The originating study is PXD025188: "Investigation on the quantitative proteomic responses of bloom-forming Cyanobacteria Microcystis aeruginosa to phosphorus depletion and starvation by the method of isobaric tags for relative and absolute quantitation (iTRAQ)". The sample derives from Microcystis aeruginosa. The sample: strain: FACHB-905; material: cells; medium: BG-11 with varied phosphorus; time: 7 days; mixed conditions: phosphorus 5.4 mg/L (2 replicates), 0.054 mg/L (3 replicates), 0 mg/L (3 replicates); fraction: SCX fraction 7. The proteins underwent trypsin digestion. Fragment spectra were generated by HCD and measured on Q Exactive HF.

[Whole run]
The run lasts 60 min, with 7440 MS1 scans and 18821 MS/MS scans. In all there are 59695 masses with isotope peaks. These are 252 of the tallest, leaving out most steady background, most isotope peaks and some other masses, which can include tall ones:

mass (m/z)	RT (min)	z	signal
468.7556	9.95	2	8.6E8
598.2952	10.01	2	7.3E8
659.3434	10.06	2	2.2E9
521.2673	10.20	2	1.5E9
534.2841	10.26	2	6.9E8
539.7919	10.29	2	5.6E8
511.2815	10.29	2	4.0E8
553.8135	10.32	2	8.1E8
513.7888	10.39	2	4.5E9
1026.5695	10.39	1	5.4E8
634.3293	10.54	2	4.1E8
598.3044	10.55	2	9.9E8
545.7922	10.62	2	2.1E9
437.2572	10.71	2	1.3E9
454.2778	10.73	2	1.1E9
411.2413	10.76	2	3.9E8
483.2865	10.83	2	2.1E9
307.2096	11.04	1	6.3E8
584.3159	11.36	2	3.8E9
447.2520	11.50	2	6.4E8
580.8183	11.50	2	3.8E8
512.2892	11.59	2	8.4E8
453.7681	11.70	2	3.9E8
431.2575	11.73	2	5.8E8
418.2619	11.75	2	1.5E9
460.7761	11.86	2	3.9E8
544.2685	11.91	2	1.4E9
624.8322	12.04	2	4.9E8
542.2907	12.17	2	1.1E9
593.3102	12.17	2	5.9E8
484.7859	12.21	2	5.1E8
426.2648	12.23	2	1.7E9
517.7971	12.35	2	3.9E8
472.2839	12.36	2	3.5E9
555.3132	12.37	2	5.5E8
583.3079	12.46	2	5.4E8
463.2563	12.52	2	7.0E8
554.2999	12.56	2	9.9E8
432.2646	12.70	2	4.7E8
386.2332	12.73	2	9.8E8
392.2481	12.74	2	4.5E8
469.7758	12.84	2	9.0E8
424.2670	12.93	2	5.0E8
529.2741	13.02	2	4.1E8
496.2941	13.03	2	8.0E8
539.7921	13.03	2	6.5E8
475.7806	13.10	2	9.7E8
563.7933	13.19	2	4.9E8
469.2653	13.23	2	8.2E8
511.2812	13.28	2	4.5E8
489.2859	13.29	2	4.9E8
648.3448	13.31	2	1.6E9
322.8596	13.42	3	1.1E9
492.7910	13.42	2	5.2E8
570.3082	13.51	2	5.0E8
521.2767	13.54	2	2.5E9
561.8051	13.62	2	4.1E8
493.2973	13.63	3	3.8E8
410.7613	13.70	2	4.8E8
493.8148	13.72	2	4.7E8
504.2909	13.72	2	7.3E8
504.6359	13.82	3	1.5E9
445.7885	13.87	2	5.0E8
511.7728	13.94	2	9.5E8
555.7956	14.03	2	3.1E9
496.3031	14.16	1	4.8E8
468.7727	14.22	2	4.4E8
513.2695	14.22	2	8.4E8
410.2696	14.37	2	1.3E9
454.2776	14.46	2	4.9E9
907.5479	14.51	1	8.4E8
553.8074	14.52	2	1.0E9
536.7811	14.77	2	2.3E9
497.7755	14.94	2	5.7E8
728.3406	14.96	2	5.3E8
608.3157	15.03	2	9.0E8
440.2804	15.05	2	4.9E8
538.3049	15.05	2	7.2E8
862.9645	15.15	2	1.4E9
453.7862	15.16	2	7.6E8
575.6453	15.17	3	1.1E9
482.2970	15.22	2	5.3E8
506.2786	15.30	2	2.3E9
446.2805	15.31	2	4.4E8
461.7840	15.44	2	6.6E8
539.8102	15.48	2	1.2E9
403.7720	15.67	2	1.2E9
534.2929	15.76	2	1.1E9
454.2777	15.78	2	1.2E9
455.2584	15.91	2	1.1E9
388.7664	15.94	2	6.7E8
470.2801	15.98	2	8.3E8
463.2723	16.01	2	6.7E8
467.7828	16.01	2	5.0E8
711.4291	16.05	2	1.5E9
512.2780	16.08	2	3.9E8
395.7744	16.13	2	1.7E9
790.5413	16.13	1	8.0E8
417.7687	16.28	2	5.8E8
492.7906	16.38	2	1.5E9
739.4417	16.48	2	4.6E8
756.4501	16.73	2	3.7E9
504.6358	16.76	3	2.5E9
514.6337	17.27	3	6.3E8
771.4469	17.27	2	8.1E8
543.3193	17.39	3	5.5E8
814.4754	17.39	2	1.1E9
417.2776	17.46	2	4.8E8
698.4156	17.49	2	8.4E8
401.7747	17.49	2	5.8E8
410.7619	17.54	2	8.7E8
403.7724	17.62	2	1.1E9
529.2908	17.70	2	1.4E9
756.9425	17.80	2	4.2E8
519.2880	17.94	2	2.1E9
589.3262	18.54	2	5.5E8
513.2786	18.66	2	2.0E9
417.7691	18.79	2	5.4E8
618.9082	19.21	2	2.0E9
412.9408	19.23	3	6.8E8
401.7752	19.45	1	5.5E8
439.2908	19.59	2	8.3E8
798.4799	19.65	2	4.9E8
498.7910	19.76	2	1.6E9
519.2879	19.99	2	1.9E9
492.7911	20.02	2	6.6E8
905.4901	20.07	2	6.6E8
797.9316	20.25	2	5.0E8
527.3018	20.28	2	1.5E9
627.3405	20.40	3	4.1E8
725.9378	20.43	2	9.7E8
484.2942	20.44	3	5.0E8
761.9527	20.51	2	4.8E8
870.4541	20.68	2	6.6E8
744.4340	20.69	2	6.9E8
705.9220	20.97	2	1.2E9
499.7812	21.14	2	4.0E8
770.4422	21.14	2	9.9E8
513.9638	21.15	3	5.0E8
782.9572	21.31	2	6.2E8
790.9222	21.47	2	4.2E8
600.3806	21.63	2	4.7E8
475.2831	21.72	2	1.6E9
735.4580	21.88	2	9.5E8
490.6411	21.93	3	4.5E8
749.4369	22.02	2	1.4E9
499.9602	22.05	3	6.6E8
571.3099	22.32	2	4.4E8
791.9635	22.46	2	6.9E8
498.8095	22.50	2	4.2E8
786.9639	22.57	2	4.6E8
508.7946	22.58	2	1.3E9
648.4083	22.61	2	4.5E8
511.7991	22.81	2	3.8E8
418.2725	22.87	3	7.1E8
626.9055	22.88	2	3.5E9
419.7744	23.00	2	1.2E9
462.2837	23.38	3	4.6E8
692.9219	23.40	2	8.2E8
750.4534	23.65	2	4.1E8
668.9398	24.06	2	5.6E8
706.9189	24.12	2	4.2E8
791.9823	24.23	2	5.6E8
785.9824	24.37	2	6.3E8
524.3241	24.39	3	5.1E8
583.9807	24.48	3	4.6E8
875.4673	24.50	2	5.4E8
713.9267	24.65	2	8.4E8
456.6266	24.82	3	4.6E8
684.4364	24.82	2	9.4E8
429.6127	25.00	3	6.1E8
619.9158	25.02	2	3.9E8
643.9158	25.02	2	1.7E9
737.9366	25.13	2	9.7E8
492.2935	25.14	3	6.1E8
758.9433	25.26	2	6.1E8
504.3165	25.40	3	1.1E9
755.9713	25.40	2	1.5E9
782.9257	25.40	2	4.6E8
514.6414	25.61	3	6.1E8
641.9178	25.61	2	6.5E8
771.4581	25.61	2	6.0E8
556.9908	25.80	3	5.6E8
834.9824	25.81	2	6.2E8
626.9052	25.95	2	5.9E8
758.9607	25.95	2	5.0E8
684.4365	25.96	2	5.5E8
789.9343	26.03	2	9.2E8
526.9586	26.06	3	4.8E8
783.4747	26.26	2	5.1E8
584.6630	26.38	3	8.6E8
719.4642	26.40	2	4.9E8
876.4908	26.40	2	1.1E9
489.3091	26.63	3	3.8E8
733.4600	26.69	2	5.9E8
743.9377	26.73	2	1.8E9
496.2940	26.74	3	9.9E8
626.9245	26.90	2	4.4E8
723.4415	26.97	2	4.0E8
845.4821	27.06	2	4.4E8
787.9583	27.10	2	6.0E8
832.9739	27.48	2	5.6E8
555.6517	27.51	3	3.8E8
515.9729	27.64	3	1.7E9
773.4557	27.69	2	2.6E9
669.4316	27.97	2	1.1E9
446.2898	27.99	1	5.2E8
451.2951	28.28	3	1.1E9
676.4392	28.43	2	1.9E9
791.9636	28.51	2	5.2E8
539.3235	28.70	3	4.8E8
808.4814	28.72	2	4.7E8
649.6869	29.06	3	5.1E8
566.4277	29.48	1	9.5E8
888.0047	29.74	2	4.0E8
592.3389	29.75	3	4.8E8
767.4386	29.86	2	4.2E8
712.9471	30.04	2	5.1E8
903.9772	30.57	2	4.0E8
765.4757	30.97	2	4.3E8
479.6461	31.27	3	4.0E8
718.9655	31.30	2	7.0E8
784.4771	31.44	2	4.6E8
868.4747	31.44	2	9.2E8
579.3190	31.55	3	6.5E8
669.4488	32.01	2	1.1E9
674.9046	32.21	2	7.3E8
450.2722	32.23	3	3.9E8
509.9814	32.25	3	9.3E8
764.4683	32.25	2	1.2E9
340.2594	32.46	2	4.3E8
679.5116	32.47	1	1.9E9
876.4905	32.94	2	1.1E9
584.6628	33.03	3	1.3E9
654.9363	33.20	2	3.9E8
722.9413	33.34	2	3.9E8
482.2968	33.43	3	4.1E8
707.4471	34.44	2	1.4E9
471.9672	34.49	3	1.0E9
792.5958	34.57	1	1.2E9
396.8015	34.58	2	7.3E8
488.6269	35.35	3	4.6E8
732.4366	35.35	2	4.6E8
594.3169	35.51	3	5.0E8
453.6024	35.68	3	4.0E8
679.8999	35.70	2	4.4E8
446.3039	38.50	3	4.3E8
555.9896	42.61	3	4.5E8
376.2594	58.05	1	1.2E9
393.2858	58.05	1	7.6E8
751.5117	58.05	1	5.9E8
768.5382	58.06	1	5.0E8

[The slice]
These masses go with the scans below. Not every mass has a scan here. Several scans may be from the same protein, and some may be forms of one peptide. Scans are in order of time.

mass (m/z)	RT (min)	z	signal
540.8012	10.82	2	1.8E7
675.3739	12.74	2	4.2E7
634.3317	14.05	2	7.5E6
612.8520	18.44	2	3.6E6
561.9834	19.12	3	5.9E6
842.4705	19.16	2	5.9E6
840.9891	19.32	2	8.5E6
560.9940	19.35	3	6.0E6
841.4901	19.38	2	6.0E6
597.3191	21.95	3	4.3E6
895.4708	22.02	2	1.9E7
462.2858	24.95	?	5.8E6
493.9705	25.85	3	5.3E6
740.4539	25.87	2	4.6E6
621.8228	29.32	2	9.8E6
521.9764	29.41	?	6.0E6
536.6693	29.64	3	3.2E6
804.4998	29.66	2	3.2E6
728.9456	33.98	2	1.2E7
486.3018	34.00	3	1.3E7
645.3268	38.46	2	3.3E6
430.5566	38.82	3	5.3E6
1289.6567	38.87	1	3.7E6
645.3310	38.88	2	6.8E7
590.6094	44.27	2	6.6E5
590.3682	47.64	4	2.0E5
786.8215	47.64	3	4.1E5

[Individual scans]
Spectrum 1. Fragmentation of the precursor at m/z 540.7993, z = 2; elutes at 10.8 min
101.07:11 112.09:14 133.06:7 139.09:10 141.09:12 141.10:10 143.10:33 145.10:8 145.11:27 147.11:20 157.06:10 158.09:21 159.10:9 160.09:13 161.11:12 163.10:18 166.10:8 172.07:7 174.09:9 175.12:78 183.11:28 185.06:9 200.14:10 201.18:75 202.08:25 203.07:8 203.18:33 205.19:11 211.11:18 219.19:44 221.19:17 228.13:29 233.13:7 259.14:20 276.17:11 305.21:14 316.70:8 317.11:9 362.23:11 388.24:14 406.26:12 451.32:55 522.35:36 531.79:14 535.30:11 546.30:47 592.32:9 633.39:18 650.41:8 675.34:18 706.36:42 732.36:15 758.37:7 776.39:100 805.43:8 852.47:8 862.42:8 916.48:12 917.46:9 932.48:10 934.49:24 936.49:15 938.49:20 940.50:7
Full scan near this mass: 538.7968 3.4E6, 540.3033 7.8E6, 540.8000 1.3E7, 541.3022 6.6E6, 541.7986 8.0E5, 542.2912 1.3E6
Best hit: [iTRAQ8plex]-TEGNVTR [98%]
From: Uncharacterized protein (MAE_31870, B0JLI5)
Interpreted peaks: 112.09 imm R-NH3 | 158.09 y1-NH3 | 175.12 y1 | 259.14 y2-NH3 | 276.17 y2 | 305.21 cleaved tag | 406.26 b1 | 531.79 parent-H2O 2+ | 535.30 b2 | 546.30 y5 | 592.32 b3 | 675.34 y6 | 706.36 b4 | 805.43 b5

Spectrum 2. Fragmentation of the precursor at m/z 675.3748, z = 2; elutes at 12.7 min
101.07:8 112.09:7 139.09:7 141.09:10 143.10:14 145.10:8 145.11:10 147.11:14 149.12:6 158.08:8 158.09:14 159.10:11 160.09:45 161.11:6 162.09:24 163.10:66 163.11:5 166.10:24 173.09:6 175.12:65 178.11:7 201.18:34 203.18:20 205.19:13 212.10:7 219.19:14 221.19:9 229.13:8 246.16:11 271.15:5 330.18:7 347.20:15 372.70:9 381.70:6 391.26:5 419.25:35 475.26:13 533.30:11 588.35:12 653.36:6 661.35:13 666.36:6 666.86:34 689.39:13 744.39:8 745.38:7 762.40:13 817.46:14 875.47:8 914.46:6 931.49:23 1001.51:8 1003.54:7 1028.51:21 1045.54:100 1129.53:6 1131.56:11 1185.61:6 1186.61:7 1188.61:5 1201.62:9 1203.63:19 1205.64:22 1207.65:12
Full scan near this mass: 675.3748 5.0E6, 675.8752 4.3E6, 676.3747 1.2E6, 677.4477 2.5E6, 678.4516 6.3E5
Best hit: [iTRAQ8plex]-NNQTLQTAR [99%]
From: Outer membrane efflux protein (MAE_14730, B0JUA7)
Interpreted peaks: 101.07 imm Q | 112.09 imm R-NH3 | 158.09 y1-NH3 | 175.12 y1 | 229.13 y2-NH3 | 246.16 y2 | 330.18 y3-NH3 | 347.20 y3 | 391.26 a1 | 419.25 b1 | 475.26 y4 | 533.30 b2 | 588.35 y5 | 661.35 b3 | 666.36 parent-H2O 2+ | 666.86 parent-NH3 2+ | 689.39 y6 | 744.39 b4-H2O | 745.38 b4-NH3 | 762.40 b4 | 817.46 y7 | 875.47 b5 | 914.46 y8-NH3 | 931.49 y8 | 1003.54 b6

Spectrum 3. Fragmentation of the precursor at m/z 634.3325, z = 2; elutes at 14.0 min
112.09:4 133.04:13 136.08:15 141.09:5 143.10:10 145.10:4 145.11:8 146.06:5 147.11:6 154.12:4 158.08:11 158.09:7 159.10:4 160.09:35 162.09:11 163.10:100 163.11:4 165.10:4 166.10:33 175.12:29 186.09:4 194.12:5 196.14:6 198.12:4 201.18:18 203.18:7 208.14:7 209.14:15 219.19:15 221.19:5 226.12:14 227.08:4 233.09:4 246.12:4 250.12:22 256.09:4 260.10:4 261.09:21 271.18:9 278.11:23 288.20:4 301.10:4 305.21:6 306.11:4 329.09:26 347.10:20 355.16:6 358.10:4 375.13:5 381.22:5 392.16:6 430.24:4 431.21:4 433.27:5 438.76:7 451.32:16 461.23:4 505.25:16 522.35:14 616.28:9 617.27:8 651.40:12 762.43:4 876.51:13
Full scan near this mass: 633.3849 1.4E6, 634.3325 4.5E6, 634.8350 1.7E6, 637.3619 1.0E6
Best hit: NYNPQEAK[iTRAQ8plex] [98%]
From: Zn-dependent hydrolase (MAE_23320, B0JH02)
Interpreted peaks: 136.08 imm Y | 250.12 a2 | 260.10 b2-H2O | 261.09 b2-NH3 | 278.11 b2 | 305.21 cleaved tag | 355.16 internal PQE | 375.13 b3-NH3 | 381.22 y4-H2O 2+ | 392.16 b3 | 430.24 y5-NH3 2+ | 438.76 y5 2+ | 451.32 y1 | 522.35 y2 | 617.27 b5 | 651.40 y3 | 762.43 y4-NH3 | 876.51 y5

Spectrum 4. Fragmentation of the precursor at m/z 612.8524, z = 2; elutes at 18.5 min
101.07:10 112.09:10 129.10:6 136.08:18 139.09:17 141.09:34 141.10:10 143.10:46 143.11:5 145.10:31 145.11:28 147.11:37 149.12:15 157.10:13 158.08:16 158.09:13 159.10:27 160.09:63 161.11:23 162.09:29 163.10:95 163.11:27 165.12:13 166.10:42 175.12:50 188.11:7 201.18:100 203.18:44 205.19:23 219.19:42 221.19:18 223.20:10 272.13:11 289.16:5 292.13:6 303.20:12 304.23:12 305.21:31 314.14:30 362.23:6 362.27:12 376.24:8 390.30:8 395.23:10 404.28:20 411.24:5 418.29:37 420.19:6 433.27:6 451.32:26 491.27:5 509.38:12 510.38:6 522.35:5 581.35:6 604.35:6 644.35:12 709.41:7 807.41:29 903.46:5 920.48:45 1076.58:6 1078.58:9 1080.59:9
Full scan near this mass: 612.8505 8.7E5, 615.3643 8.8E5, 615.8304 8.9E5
Best hit: [iTRAQ8plex]-IYQQVNR [55%]
From: Allergen V5/Tpx-1 related protein (MAE_26010, B0JIC5), if the peptide is right
Interpreted peaks: 101.07 imm Q | 112.09 imm R-NH3 | 136.08 imm Y | 158.09 y1-NH3 | 175.12 y1 | 272.13 y2-NH3 | 289.16 y2 | 305.21 cleaved tag | 390.30 a1 | 418.29 b1 | 581.35 b2 | 604.35 parent-NH3 2+ | 644.35 y5 | 709.41 b3 | 807.41 y6

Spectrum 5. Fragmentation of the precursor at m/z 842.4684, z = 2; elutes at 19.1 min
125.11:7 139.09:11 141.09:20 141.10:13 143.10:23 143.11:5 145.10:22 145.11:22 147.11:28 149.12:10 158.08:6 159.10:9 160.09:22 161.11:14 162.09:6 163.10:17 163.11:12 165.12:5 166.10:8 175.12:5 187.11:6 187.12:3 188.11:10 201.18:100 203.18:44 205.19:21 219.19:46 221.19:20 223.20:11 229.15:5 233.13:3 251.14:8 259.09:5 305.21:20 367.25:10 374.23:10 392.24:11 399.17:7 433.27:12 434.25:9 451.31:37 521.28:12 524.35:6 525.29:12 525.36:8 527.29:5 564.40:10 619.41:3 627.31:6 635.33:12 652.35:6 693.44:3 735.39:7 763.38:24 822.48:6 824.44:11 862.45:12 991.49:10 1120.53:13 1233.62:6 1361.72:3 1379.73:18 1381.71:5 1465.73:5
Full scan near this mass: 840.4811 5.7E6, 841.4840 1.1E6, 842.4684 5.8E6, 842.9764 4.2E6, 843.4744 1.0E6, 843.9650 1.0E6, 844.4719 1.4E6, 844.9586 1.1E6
Best hit: [iTRAQ8plex]-SENQVEEIK[iTRAQ8plex] [99%]
From: Ribonuclease II (MAE_46880, B0JUR2)
Interpreted peaks: 305.21 cleaved tag | 392.24 b1 | 451.31 y1 | 521.28 b2 | 564.40 y2 | 635.33 b3 | 693.44 y3 | 763.38 b4 | 822.48 y4 | 862.45 b5 | 991.49 b6 | 1120.53 b7 | 1233.62 b8

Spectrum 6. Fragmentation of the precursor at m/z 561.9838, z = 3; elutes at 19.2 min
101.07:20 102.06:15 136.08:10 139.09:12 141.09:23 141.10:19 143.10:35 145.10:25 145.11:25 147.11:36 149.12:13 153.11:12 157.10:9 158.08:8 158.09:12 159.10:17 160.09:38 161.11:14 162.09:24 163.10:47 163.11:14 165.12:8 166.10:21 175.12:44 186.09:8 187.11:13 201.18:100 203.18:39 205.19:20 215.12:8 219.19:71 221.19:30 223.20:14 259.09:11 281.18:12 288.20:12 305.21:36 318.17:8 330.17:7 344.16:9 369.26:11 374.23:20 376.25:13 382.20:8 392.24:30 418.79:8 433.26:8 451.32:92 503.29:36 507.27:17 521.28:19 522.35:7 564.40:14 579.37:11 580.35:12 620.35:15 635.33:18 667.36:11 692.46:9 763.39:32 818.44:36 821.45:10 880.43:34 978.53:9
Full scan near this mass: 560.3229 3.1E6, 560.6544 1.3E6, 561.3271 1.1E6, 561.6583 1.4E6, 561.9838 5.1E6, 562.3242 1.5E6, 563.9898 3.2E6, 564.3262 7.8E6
The same neutral mass as scan 5, at another charge and at about the same time. Recurring here: that scan's b1, b2, b3, b4, y1 and y2.
Best hit: [iTRAQ8plex]-SENQVEEIK[iTRAQ8plex] [90%]
From: Ribonuclease II (MAE_46880, B0JUR2)
Interpreted peaks: 101.07 imm Q | 102.06 imm E | 305.21 cleaved tag | 392.24 b1 | 451.32 y1 | 521.28 b2 | 564.40 y2 | 635.33 b3 | 763.39 b4

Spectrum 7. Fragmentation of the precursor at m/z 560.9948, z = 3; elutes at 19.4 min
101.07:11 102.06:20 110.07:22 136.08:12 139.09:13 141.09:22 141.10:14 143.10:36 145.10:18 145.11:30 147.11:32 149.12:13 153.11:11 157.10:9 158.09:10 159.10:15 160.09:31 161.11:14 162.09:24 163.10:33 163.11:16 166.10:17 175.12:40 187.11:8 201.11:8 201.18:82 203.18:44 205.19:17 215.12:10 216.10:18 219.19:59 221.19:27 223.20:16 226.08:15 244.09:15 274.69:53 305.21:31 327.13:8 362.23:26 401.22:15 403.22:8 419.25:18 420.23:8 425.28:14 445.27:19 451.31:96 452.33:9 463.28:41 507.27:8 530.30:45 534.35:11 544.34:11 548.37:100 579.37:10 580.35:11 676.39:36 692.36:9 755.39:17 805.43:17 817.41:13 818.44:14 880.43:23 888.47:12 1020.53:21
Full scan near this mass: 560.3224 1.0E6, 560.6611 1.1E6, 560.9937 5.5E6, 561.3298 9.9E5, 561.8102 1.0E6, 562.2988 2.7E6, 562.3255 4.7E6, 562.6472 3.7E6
Best hit: [iTRAQ8plex]-GTVNETNLPK[iTRAQ8plex] [95%]
From: DUF29 domain-containing protein (MAE_11480, B0JSS6)
Interpreted peaks: 102.06 imm E | 274.69 y2 2+ | 305.21 cleaved tag | 362.23 b1 | 445.27 b2-H2O | 451.31 y1 | 463.28 b2 | 534.35 a3 | 544.34 b3-H2O | 548.37 y2 | 676.39 b4 | 805.43 b5 | 888.47 b6-H2O | 1020.53 b7

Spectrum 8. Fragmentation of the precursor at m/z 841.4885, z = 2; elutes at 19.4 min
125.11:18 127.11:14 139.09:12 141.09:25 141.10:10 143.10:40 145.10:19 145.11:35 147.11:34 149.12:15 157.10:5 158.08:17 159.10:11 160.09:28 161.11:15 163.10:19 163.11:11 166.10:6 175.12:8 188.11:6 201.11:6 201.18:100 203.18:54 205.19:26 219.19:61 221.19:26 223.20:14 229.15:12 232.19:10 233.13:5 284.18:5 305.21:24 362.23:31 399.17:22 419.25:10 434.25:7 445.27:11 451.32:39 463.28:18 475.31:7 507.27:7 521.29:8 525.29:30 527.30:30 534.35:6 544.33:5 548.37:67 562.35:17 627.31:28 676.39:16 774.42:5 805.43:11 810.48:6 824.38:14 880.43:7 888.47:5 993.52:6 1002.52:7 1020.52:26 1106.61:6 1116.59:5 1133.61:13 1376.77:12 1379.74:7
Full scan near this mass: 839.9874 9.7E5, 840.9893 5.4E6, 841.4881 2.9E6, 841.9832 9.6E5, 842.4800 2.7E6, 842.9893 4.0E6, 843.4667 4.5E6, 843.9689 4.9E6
Best hit: [iTRAQ8plex]-GTVNETNLPK[iTRAQ8plex] picked at isotope +1 [99%]
From: DUF29 domain-containing protein (MAE_11480, B0JSS6)
Interpreted peaks: 305.21 cleaved tag | 362.23 b1 | 445.27 b2-H2O | 451.32 y1 | 463.28 b2 | 534.35 a3 | 544.33 b3-H2O | 548.37 y2 | 562.35 b3 | 676.39 b4 | 805.43 b5 | 888.47 b6-H2O | 1002.52 b7-H2O | 1020.52 b7 | 1116.59 b8-NH3 | 1133.61 b8

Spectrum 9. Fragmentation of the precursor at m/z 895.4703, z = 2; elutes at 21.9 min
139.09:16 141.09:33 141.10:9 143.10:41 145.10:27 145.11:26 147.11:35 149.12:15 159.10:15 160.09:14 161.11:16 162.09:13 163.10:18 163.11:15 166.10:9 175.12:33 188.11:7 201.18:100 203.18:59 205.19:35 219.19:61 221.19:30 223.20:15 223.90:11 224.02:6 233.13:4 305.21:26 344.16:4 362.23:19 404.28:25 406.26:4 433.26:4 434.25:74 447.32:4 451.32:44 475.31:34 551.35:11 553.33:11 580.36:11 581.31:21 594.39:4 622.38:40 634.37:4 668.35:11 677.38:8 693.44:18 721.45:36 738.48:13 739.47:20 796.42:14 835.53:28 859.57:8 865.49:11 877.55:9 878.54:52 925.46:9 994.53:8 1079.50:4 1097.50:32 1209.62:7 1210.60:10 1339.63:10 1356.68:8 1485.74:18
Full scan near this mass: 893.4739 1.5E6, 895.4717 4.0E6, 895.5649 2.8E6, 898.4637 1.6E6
Best hit: [iTRAQ8plex]-EFSQEGDIEK[iTRAQ8plex] [99%]
From: Solanesyl diphosphate synthase (sds, B0JFM9)
Interpreted peaks: 305.21 cleaved tag | 406.26 a1 | 434.25 b1 | 451.32 y1 | 553.33 a2 | 580.36 y2 | 581.31 b2 | 668.35 b3 | 693.44 y3 | 796.42 b4 | 865.49 y5 | 925.46 b5 | 994.53 y6 | 1079.50 b7-H2O | 1097.50 b7 | 1209.62 y8 | 1210.60 b8 | 1339.63 b9 | 1356.68 y9

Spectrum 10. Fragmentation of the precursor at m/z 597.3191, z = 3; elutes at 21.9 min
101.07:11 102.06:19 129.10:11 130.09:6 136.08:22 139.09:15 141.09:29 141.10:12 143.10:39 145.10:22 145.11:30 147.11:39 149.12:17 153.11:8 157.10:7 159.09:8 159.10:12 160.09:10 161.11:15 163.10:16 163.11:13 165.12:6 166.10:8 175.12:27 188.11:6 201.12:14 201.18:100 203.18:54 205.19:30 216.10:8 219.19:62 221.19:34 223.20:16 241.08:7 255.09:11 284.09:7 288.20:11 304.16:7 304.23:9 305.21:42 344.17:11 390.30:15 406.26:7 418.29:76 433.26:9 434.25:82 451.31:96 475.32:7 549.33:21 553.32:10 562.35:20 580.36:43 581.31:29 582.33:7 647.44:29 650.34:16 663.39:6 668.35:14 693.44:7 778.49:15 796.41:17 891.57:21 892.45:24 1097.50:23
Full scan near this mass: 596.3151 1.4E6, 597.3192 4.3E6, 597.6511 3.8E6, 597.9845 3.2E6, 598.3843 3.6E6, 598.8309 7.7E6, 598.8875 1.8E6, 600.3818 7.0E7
Same neutral mass as scan 9, at another charge and at about the same time. Recurring here: scan 9's b1, b2, b3, b4, b7, y1, y2 and y3.
Best hit: [iTRAQ8plex]-EFSQEGDIEK[iTRAQ8plex] [99%]
From: Solanesyl diphosphate synthase (sds, B0JFM9)
Interpreted peaks: 101.07 imm Q | 102.06 imm E | 305.21 cleaved tag | 406.26 a1 | 434.25 b1 | 451.31 y1 | 553.32 a2 | 562.35 y2-H2O | 580.36 y2 | 581.31 b2 | 650.34 b3-H2O | 668.35 b3 | 693.44 y3 | 796.41 b4 | 1097.50 b7

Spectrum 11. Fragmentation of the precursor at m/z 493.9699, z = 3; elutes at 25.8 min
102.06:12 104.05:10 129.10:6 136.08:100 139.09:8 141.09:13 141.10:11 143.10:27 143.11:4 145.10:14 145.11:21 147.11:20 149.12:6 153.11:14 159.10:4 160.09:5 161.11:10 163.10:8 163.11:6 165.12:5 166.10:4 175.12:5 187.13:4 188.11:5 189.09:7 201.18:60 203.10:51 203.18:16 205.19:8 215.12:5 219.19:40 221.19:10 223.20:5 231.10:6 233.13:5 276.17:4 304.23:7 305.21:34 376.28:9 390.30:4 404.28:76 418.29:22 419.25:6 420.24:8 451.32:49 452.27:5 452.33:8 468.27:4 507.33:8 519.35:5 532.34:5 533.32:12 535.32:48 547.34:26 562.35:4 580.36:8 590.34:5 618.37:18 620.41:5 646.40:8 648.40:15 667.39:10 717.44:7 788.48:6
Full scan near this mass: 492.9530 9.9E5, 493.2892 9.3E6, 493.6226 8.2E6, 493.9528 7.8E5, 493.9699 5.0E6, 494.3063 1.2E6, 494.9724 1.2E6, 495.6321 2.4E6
Best hit: [iTRAQ8plex]-LEALGGK[iTRAQ8plex]PS [55%] or [iTRAQ8plex]-LTPQREK[iTRAQ8plex] [10%]
More than one peptide fits the precursor and some of the fragments.
From: Ribose-5-phosphate isomerase A (rpiA, B0JM55), if the peptide is right
Interpreted peaks, assuming the first: 102.06 imm E | 203.10 y2 | 305.21 cleaved tag | 390.30 a1 | 418.29 b1 | 519.35 a2 | 547.34 b2 | 618.37 b3 | 788.48 b5

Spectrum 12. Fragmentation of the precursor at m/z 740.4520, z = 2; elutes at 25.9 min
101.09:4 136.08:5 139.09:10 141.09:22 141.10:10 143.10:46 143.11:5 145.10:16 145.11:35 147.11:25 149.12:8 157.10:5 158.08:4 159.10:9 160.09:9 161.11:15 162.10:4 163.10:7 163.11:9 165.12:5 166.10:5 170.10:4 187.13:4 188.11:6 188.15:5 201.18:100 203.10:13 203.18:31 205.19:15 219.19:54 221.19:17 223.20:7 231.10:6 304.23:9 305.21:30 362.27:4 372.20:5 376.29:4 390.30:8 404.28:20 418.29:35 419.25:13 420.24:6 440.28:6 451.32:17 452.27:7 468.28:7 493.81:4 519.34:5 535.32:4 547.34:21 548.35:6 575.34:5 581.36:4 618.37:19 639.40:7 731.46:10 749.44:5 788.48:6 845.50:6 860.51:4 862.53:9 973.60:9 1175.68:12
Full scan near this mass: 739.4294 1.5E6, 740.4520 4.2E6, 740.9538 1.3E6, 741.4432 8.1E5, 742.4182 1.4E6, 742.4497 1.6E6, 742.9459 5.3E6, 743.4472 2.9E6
Best hit: [iTRAQ8plex]-LEALGGK[iTRAQ8plex]PS [99%]
From: Ribose-5-phosphate isomerase A (rpiA, B0JM55)
Interpreted peaks: 203.10 y2 | 305.21 cleaved tag | 390.30 a1 | 418.29 b1 | 519.34 a2 | 547.34 b2 | 618.37 b3 | 639.40 b7 2+ | 731.46 b4 | 749.44 y5 | 788.48 b5 | 845.50 b6 | 862.53 y6

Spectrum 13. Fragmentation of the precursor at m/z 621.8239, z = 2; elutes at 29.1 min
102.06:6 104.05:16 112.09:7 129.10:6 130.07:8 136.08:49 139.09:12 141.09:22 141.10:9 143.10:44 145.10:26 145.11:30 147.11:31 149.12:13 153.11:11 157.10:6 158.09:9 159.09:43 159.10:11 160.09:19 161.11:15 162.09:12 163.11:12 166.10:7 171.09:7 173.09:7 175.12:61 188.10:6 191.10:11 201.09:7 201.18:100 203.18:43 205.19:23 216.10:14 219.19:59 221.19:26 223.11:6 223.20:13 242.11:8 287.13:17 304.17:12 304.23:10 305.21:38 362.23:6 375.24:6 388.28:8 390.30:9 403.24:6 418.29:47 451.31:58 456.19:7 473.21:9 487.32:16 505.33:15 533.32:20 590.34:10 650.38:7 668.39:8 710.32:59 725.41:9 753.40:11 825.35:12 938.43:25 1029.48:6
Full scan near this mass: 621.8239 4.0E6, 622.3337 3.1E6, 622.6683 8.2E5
Best hit: [iTRAQ8plex]-LDGYWER [98%]
From: Inositol-1-monophosphatase (MAE_41220, B0JR75)
Interpreted peaks: 102.06 imm E | 112.09 imm R-NH3 | 136.08 imm Y | 158.09 y1-NH3 | 159.09 imm W | 175.12 y1 | 287.13 y2-NH3 | 305.21 cleaved tag | 390.30 a1 | 418.29 b1 | 473.21 y3-NH3 | 505.33 a2 | 533.32 b2 | 590.34 b3 | 710.32 y5 | 725.41 a4 | 753.40 b4 | 825.35 y6

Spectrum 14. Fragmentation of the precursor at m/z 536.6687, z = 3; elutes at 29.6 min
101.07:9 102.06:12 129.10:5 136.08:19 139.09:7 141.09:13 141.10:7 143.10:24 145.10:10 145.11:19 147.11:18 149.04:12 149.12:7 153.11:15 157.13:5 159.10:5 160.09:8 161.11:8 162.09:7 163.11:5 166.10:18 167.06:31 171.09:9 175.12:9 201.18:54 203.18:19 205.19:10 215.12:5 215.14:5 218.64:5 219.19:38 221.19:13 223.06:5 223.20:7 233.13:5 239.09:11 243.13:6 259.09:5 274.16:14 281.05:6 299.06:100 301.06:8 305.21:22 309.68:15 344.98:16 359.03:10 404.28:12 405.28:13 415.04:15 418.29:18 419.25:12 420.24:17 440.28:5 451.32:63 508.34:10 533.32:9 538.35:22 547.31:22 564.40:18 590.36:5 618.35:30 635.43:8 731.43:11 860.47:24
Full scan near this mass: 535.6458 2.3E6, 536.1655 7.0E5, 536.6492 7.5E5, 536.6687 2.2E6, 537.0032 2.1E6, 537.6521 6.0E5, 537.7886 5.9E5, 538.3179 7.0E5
Best hit: [iTRAQ8plex]-NQAIELALK[iTRAQ8plex] [99%]
From: Outer membrane efflux protein (MAE_14730, B0JUA7)
Interpreted peaks: 101.07 imm Q | 102.06 imm E | 305.21 cleaved tag | 419.25 b1 | 451.32 y1 | 547.31 b2 | 564.40 y2 | 590.36 a3 | 618.35 b3 | 635.43 y3 | 731.43 b4 | 860.47 b5

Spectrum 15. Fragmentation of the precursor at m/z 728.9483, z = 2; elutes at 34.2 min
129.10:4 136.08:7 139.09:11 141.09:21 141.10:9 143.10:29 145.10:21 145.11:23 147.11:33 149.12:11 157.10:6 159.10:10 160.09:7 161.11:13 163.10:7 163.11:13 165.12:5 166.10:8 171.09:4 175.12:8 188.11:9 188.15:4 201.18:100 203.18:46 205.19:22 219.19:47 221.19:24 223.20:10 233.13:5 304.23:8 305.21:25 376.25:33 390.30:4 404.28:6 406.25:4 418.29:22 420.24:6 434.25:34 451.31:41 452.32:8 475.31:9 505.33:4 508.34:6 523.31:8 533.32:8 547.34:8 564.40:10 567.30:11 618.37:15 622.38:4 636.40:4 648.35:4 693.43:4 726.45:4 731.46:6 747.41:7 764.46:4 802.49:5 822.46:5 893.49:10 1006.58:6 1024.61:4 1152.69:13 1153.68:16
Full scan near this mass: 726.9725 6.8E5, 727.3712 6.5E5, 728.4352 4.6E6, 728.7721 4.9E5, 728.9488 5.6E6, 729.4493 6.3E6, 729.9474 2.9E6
Best hit: [iTRAQ8plex]-ELAIAFGK[iTRAQ8plex] [90%]
From: Nuclease SbcCD subunit C (sbcC, B0JQH4)
Interpreted peaks: 406.25 a1 | 434.25 b1 | 451.31 y1 | 508.34 y2 | 547.34 b2 | 618.37 b3 | 726.45 y4 | 731.46 b4 | 802.49 b5 | 1006.58 b7

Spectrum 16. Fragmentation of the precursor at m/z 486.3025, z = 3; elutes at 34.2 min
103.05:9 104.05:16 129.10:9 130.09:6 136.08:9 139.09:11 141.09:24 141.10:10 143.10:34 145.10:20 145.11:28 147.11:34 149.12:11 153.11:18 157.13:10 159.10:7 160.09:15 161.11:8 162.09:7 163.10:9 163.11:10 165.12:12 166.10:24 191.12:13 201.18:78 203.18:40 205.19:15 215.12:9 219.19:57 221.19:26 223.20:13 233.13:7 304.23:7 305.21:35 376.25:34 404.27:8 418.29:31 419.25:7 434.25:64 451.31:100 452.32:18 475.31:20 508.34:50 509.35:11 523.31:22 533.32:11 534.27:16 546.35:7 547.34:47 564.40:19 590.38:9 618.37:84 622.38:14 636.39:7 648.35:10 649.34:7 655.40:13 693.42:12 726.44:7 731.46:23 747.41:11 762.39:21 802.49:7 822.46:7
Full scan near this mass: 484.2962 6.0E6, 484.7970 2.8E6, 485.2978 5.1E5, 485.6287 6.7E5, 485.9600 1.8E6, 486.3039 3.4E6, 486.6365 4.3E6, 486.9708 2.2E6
The same neutral mass as scan 15, in a different charge state and at about the same time. Shared peaks include that scan's b1, b2, b3, b4, b5, y1, y2 and y4.
Best hit: [iTRAQ8plex]-ELAIAFGK[iTRAQ8plex] [99%]
From: Nuclease SbcCD subunit C (sbcC, B0JQH4)
Interpreted peaks: 305.21 cleaved tag | 434.25 b1 | 451.31 y1 | 508.34 y2 | 547.34 b2 | 590.38 a3 | 618.37 b3 | 655.40 y3 | 726.44 y4 | 731.46 b4 | 802.49 b5

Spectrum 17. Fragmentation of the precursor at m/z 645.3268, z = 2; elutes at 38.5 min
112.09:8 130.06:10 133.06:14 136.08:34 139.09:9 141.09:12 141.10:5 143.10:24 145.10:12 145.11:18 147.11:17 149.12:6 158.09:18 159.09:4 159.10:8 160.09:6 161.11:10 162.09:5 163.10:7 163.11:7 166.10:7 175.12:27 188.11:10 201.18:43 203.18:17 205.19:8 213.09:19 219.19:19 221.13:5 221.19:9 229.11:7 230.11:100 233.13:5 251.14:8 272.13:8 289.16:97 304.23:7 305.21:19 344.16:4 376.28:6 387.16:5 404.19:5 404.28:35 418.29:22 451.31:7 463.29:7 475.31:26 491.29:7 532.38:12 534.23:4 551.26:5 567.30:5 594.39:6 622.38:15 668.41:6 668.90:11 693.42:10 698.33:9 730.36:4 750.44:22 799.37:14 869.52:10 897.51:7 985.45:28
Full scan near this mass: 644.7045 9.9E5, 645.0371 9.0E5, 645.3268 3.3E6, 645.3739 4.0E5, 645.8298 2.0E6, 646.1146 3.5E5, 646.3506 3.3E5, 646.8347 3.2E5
Best hit: [iTRAQ8plex]-WTFFDGGR [99%]
From: Outer membrane efflux protein (MAE_14730, B0JUA7)
Interpreted peaks: 112.09 imm R-NH3 | 158.09 y1-NH3 | 159.09 imm W | 175.12 y1 | 272.13 y3-NH3 | 289.16 y3 | 387.16 y4-NH3 | 463.29 a1 | 491.29 b1 | 534.23 y5-NH3 | 551.26 y5 | 698.33 y6 | 799.37 y7

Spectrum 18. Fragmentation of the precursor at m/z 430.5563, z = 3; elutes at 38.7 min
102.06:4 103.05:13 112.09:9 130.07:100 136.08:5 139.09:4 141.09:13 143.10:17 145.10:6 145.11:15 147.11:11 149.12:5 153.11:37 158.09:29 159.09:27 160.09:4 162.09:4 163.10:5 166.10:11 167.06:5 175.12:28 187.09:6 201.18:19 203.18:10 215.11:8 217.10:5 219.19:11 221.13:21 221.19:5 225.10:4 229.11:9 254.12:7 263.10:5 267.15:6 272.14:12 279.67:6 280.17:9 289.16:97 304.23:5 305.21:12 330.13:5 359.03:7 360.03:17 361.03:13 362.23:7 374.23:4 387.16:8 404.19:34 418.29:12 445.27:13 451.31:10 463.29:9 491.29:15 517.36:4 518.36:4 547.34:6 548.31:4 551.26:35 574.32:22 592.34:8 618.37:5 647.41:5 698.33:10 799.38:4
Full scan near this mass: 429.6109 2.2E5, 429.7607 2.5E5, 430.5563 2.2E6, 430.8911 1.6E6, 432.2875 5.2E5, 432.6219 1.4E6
Same neutral mass as scan 17, in a different charge state and at about the same time. Shared peaks include that scan's b1, y1, y3, y5, y6 and y7.
Best hit: [iTRAQ8plex]-WTFFDGGR [99%]
From: Outer membrane efflux protein (MAE_14730, B0JUA7)
Interpreted peaks: 112.09 imm R-NH3 | 158.09 y1-NH3 | 159.09 imm W | 175.12 y1 | 215.11 y2-NH3 | 272.14 y3-NH3 | 289.16 y3 | 387.16 y4-NH3 | 404.19 y4 | 491.29 b1 | 551.26 y5 | 574.32 b2-H2O | 592.34 b2 | 698.33 y6 | 799.38 y7

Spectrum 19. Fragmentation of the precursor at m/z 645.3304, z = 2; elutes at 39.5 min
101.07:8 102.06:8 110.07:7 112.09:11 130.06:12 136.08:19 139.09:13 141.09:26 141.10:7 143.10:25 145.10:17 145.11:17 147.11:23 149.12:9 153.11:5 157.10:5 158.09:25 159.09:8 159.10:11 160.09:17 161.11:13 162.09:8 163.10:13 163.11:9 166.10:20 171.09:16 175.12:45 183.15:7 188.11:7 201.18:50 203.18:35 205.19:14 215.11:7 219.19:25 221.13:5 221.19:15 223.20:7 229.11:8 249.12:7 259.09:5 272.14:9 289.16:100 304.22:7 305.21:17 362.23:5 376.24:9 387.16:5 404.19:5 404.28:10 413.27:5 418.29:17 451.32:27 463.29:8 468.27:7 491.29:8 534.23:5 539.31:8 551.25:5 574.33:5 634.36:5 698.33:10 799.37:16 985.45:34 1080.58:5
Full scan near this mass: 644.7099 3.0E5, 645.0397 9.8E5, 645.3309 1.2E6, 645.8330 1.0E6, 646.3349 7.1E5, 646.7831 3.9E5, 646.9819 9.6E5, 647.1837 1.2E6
Same neutral mass as scan 18, in a different charge state. Shared peaks include that scan's b1, y1, y3, y4, y5, y6 and y7.
Best hit: [iTRAQ8plex]-WTFFDGGR [99%]
From: Outer membrane efflux protein (MAE_14730, B0JUA7)
Interpreted peaks: 112.09 imm R-NH3 | 158.09 y1-NH3 | 159.09 imm W | 175.12 y1 | 215.11 y2-NH3 | 272.14 y3-NH3 | 289.16 y3 | 387.16 y4-NH3 | 404.19 y4 | 463.29 a1 | 491.29 b1 | 534.23 y5-NH3 | 551.25 y5 | 574.33 b2-H2O | 698.33 y6 | 799.37 y7

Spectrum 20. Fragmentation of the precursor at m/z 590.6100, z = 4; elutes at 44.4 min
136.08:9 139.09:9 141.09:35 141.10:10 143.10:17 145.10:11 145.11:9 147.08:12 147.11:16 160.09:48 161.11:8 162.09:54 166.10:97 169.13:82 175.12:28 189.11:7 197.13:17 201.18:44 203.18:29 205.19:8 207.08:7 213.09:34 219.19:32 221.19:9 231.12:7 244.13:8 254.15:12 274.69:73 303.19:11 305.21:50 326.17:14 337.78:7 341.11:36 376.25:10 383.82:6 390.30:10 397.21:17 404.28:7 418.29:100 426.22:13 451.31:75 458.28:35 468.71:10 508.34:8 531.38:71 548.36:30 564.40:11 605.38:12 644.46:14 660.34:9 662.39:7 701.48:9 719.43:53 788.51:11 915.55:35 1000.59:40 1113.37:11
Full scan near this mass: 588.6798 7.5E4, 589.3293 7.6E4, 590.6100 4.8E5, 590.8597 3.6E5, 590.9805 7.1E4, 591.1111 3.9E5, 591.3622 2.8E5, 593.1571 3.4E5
Best hit: [iTRAQ8plex]-ILLGSPDLAFIPVGGGPK[iTRAQ8plex] [99%]
From: Zn-dependent hydrolase (MAE_23320, B0JH02)
Interpreted peaks: 254.15 internal PVG | 274.69 y2 2+ | 303.19 y3 2+ | 305.21 cleaved tag | 326.17 internal PDL | 390.30 a1 | 397.21 internal PDLA | 418.29 b1 | 451.31 y1 | 458.28 y7 2+ | 531.38 b2 | 548.36 y2 | 605.38 y3 | 644.46 b3 | 701.48 b4 | 719.43 y5 | 788.51 b5 | 915.55 y7 | 1000.59 b7

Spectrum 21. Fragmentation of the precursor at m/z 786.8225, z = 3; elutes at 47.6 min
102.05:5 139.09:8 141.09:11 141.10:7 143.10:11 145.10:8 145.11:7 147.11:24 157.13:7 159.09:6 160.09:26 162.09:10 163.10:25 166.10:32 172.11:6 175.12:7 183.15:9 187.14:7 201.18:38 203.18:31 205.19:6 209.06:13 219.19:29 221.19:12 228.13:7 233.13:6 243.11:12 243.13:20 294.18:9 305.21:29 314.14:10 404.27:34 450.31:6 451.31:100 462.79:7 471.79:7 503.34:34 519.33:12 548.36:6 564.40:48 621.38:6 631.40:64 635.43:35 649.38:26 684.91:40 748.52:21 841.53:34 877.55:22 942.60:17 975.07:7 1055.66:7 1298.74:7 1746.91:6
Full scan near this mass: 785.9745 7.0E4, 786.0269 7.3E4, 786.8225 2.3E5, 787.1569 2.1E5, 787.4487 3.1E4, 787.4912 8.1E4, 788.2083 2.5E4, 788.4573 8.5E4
Compared with scan 14, the neutral mass is about 750.46 Da heavier. The peaks in common include that scan's y1, y2 and y3.
Best hit: [iTRAQ8plex]-VVQPLTLNQAIELALK[iTRAQ8plex] [99%]
From: Outer membrane efflux protein (MAE_14730, B0JUA7)
Interpreted peaks: 102.05 imm E | 228.13 internal VQ | 243.11 internal NQ | 243.13 internal IE | 305.21 cleaved tag | 314.14 internal NQA | 404.27 b1 | 451.31 y1 | 503.34 b2 | 564.40 y2 | 631.40 b3 | 635.43 y3 | 748.52 y4 | 841.53 b5 | 877.55 y5 | 942.60 b6 | 1055.66 b7

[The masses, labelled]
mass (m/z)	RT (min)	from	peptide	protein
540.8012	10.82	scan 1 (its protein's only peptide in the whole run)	[iTRAQ8plex]-TEGNVTR	Uncharacterized protein (B0JLI5) (rests on one peptide)
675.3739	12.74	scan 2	[iTRAQ8plex]-NNQTLQTAR	Outer membrane efflux protein (B0JUA7)
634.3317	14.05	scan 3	NYNPQEAK[iTRAQ8plex]	Zn-dependent hydrolase (B0JH02)
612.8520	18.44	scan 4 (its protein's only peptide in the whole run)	[iTRAQ8plex]-IYQQVNR (uncertain)	Allergen V5/Tpx-1 related protein (B0JIC5), if the peptide is right (rests on one peptide)
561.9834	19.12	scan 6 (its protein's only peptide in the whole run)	[iTRAQ8plex]-SENQVEEIK[iTRAQ8plex]	Ribonuclease II (B0JUR2) (rests on one peptide)
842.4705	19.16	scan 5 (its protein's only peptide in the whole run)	[iTRAQ8plex]-SENQVEEIK[iTRAQ8plex]	Ribonuclease II (B0JUR2) (rests on one peptide)
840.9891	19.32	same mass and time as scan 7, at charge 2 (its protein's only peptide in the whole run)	[iTRAQ8plex]-GTVNETNLPK[iTRAQ8plex]	DUF29 domain-containing protein (B0JSS6) (rests on one peptide)
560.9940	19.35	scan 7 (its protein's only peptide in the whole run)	[iTRAQ8plex]-GTVNETNLPK[iTRAQ8plex]	DUF29 domain-containing protein (B0JSS6) (rests on one peptide)
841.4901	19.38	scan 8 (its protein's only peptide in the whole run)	[iTRAQ8plex]-GTVNETNLPK[iTRAQ8plex] picked at isotope +1	DUF29 domain-containing protein (B0JSS6) (rests on one peptide)
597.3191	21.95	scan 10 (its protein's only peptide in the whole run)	[iTRAQ8plex]-EFSQEGDIEK[iTRAQ8plex]	sds (rests on one peptide)
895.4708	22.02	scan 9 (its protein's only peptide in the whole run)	[iTRAQ8plex]-EFSQEGDIEK[iTRAQ8plex]	sds (rests on one peptide)
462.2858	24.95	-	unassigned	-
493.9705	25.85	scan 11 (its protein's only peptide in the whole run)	[iTRAQ8plex]-LEALGGK[iTRAQ8plex]PS (uncertain)	rpiA, if the peptide is right (rests on one peptide)
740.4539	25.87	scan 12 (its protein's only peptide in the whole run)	[iTRAQ8plex]-LEALGGK[iTRAQ8plex]PS	rpiA (rests on one peptide)
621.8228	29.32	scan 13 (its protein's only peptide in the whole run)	[iTRAQ8plex]-LDGYWER	Inositol-1-monophosphatase (B0JR75) (rests on one peptide)
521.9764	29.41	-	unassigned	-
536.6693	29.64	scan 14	[iTRAQ8plex]-NQAIELALK[iTRAQ8plex]	Outer membrane efflux protein (B0JUA7)
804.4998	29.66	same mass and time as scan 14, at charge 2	[iTRAQ8plex]-NQAIELALK[iTRAQ8plex]	Outer membrane efflux protein (B0JUA7)
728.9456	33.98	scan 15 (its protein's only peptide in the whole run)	[iTRAQ8plex]-ELAIAFGK[iTRAQ8plex]	sbcC (rests on one peptide)
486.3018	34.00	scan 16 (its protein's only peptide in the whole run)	[iTRAQ8plex]-ELAIAFGK[iTRAQ8plex]	sbcC (rests on one peptide)
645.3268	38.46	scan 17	[iTRAQ8plex]-WTFFDGGR	Outer membrane efflux protein (B0JUA7)
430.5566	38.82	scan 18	[iTRAQ8plex]-WTFFDGGR	Outer membrane efflux protein (B0JUA7)
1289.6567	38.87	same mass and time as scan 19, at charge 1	[iTRAQ8plex]-WTFFDGGR	Outer membrane efflux protein (B0JUA7)
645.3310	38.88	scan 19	[iTRAQ8plex]-WTFFDGGR	Outer membrane efflux protein (B0JUA7)
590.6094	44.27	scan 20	[iTRAQ8plex]-ILLGSPDLAFIPVGGGPK[iTRAQ8plex]	Zn-dependent hydrolase (B0JH02)
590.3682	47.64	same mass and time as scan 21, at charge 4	[iTRAQ8plex]-VVQPLTLNQAIELALK[iTRAQ8plex]	Outer membrane efflux protein (B0JUA7)
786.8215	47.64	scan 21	[iTRAQ8plex]-VVQPLTLNQAIELALK[iTRAQ8plex]	Outer membrane efflux protein (B0JUA7)

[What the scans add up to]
- Scans 2, 14, 17, 18, 19 and 21: 4 peptides of Outer membrane efflux protein (MAE_14730, B0JUA7). These scans cover residues 88-112 and 385-392 of its 511 residues.
- Scans 3 and 20: 2 peptides of Zn-dependent hydrolase (MAE_23320, B0JH02). These scans cover residues 167-192 of its 269 residues.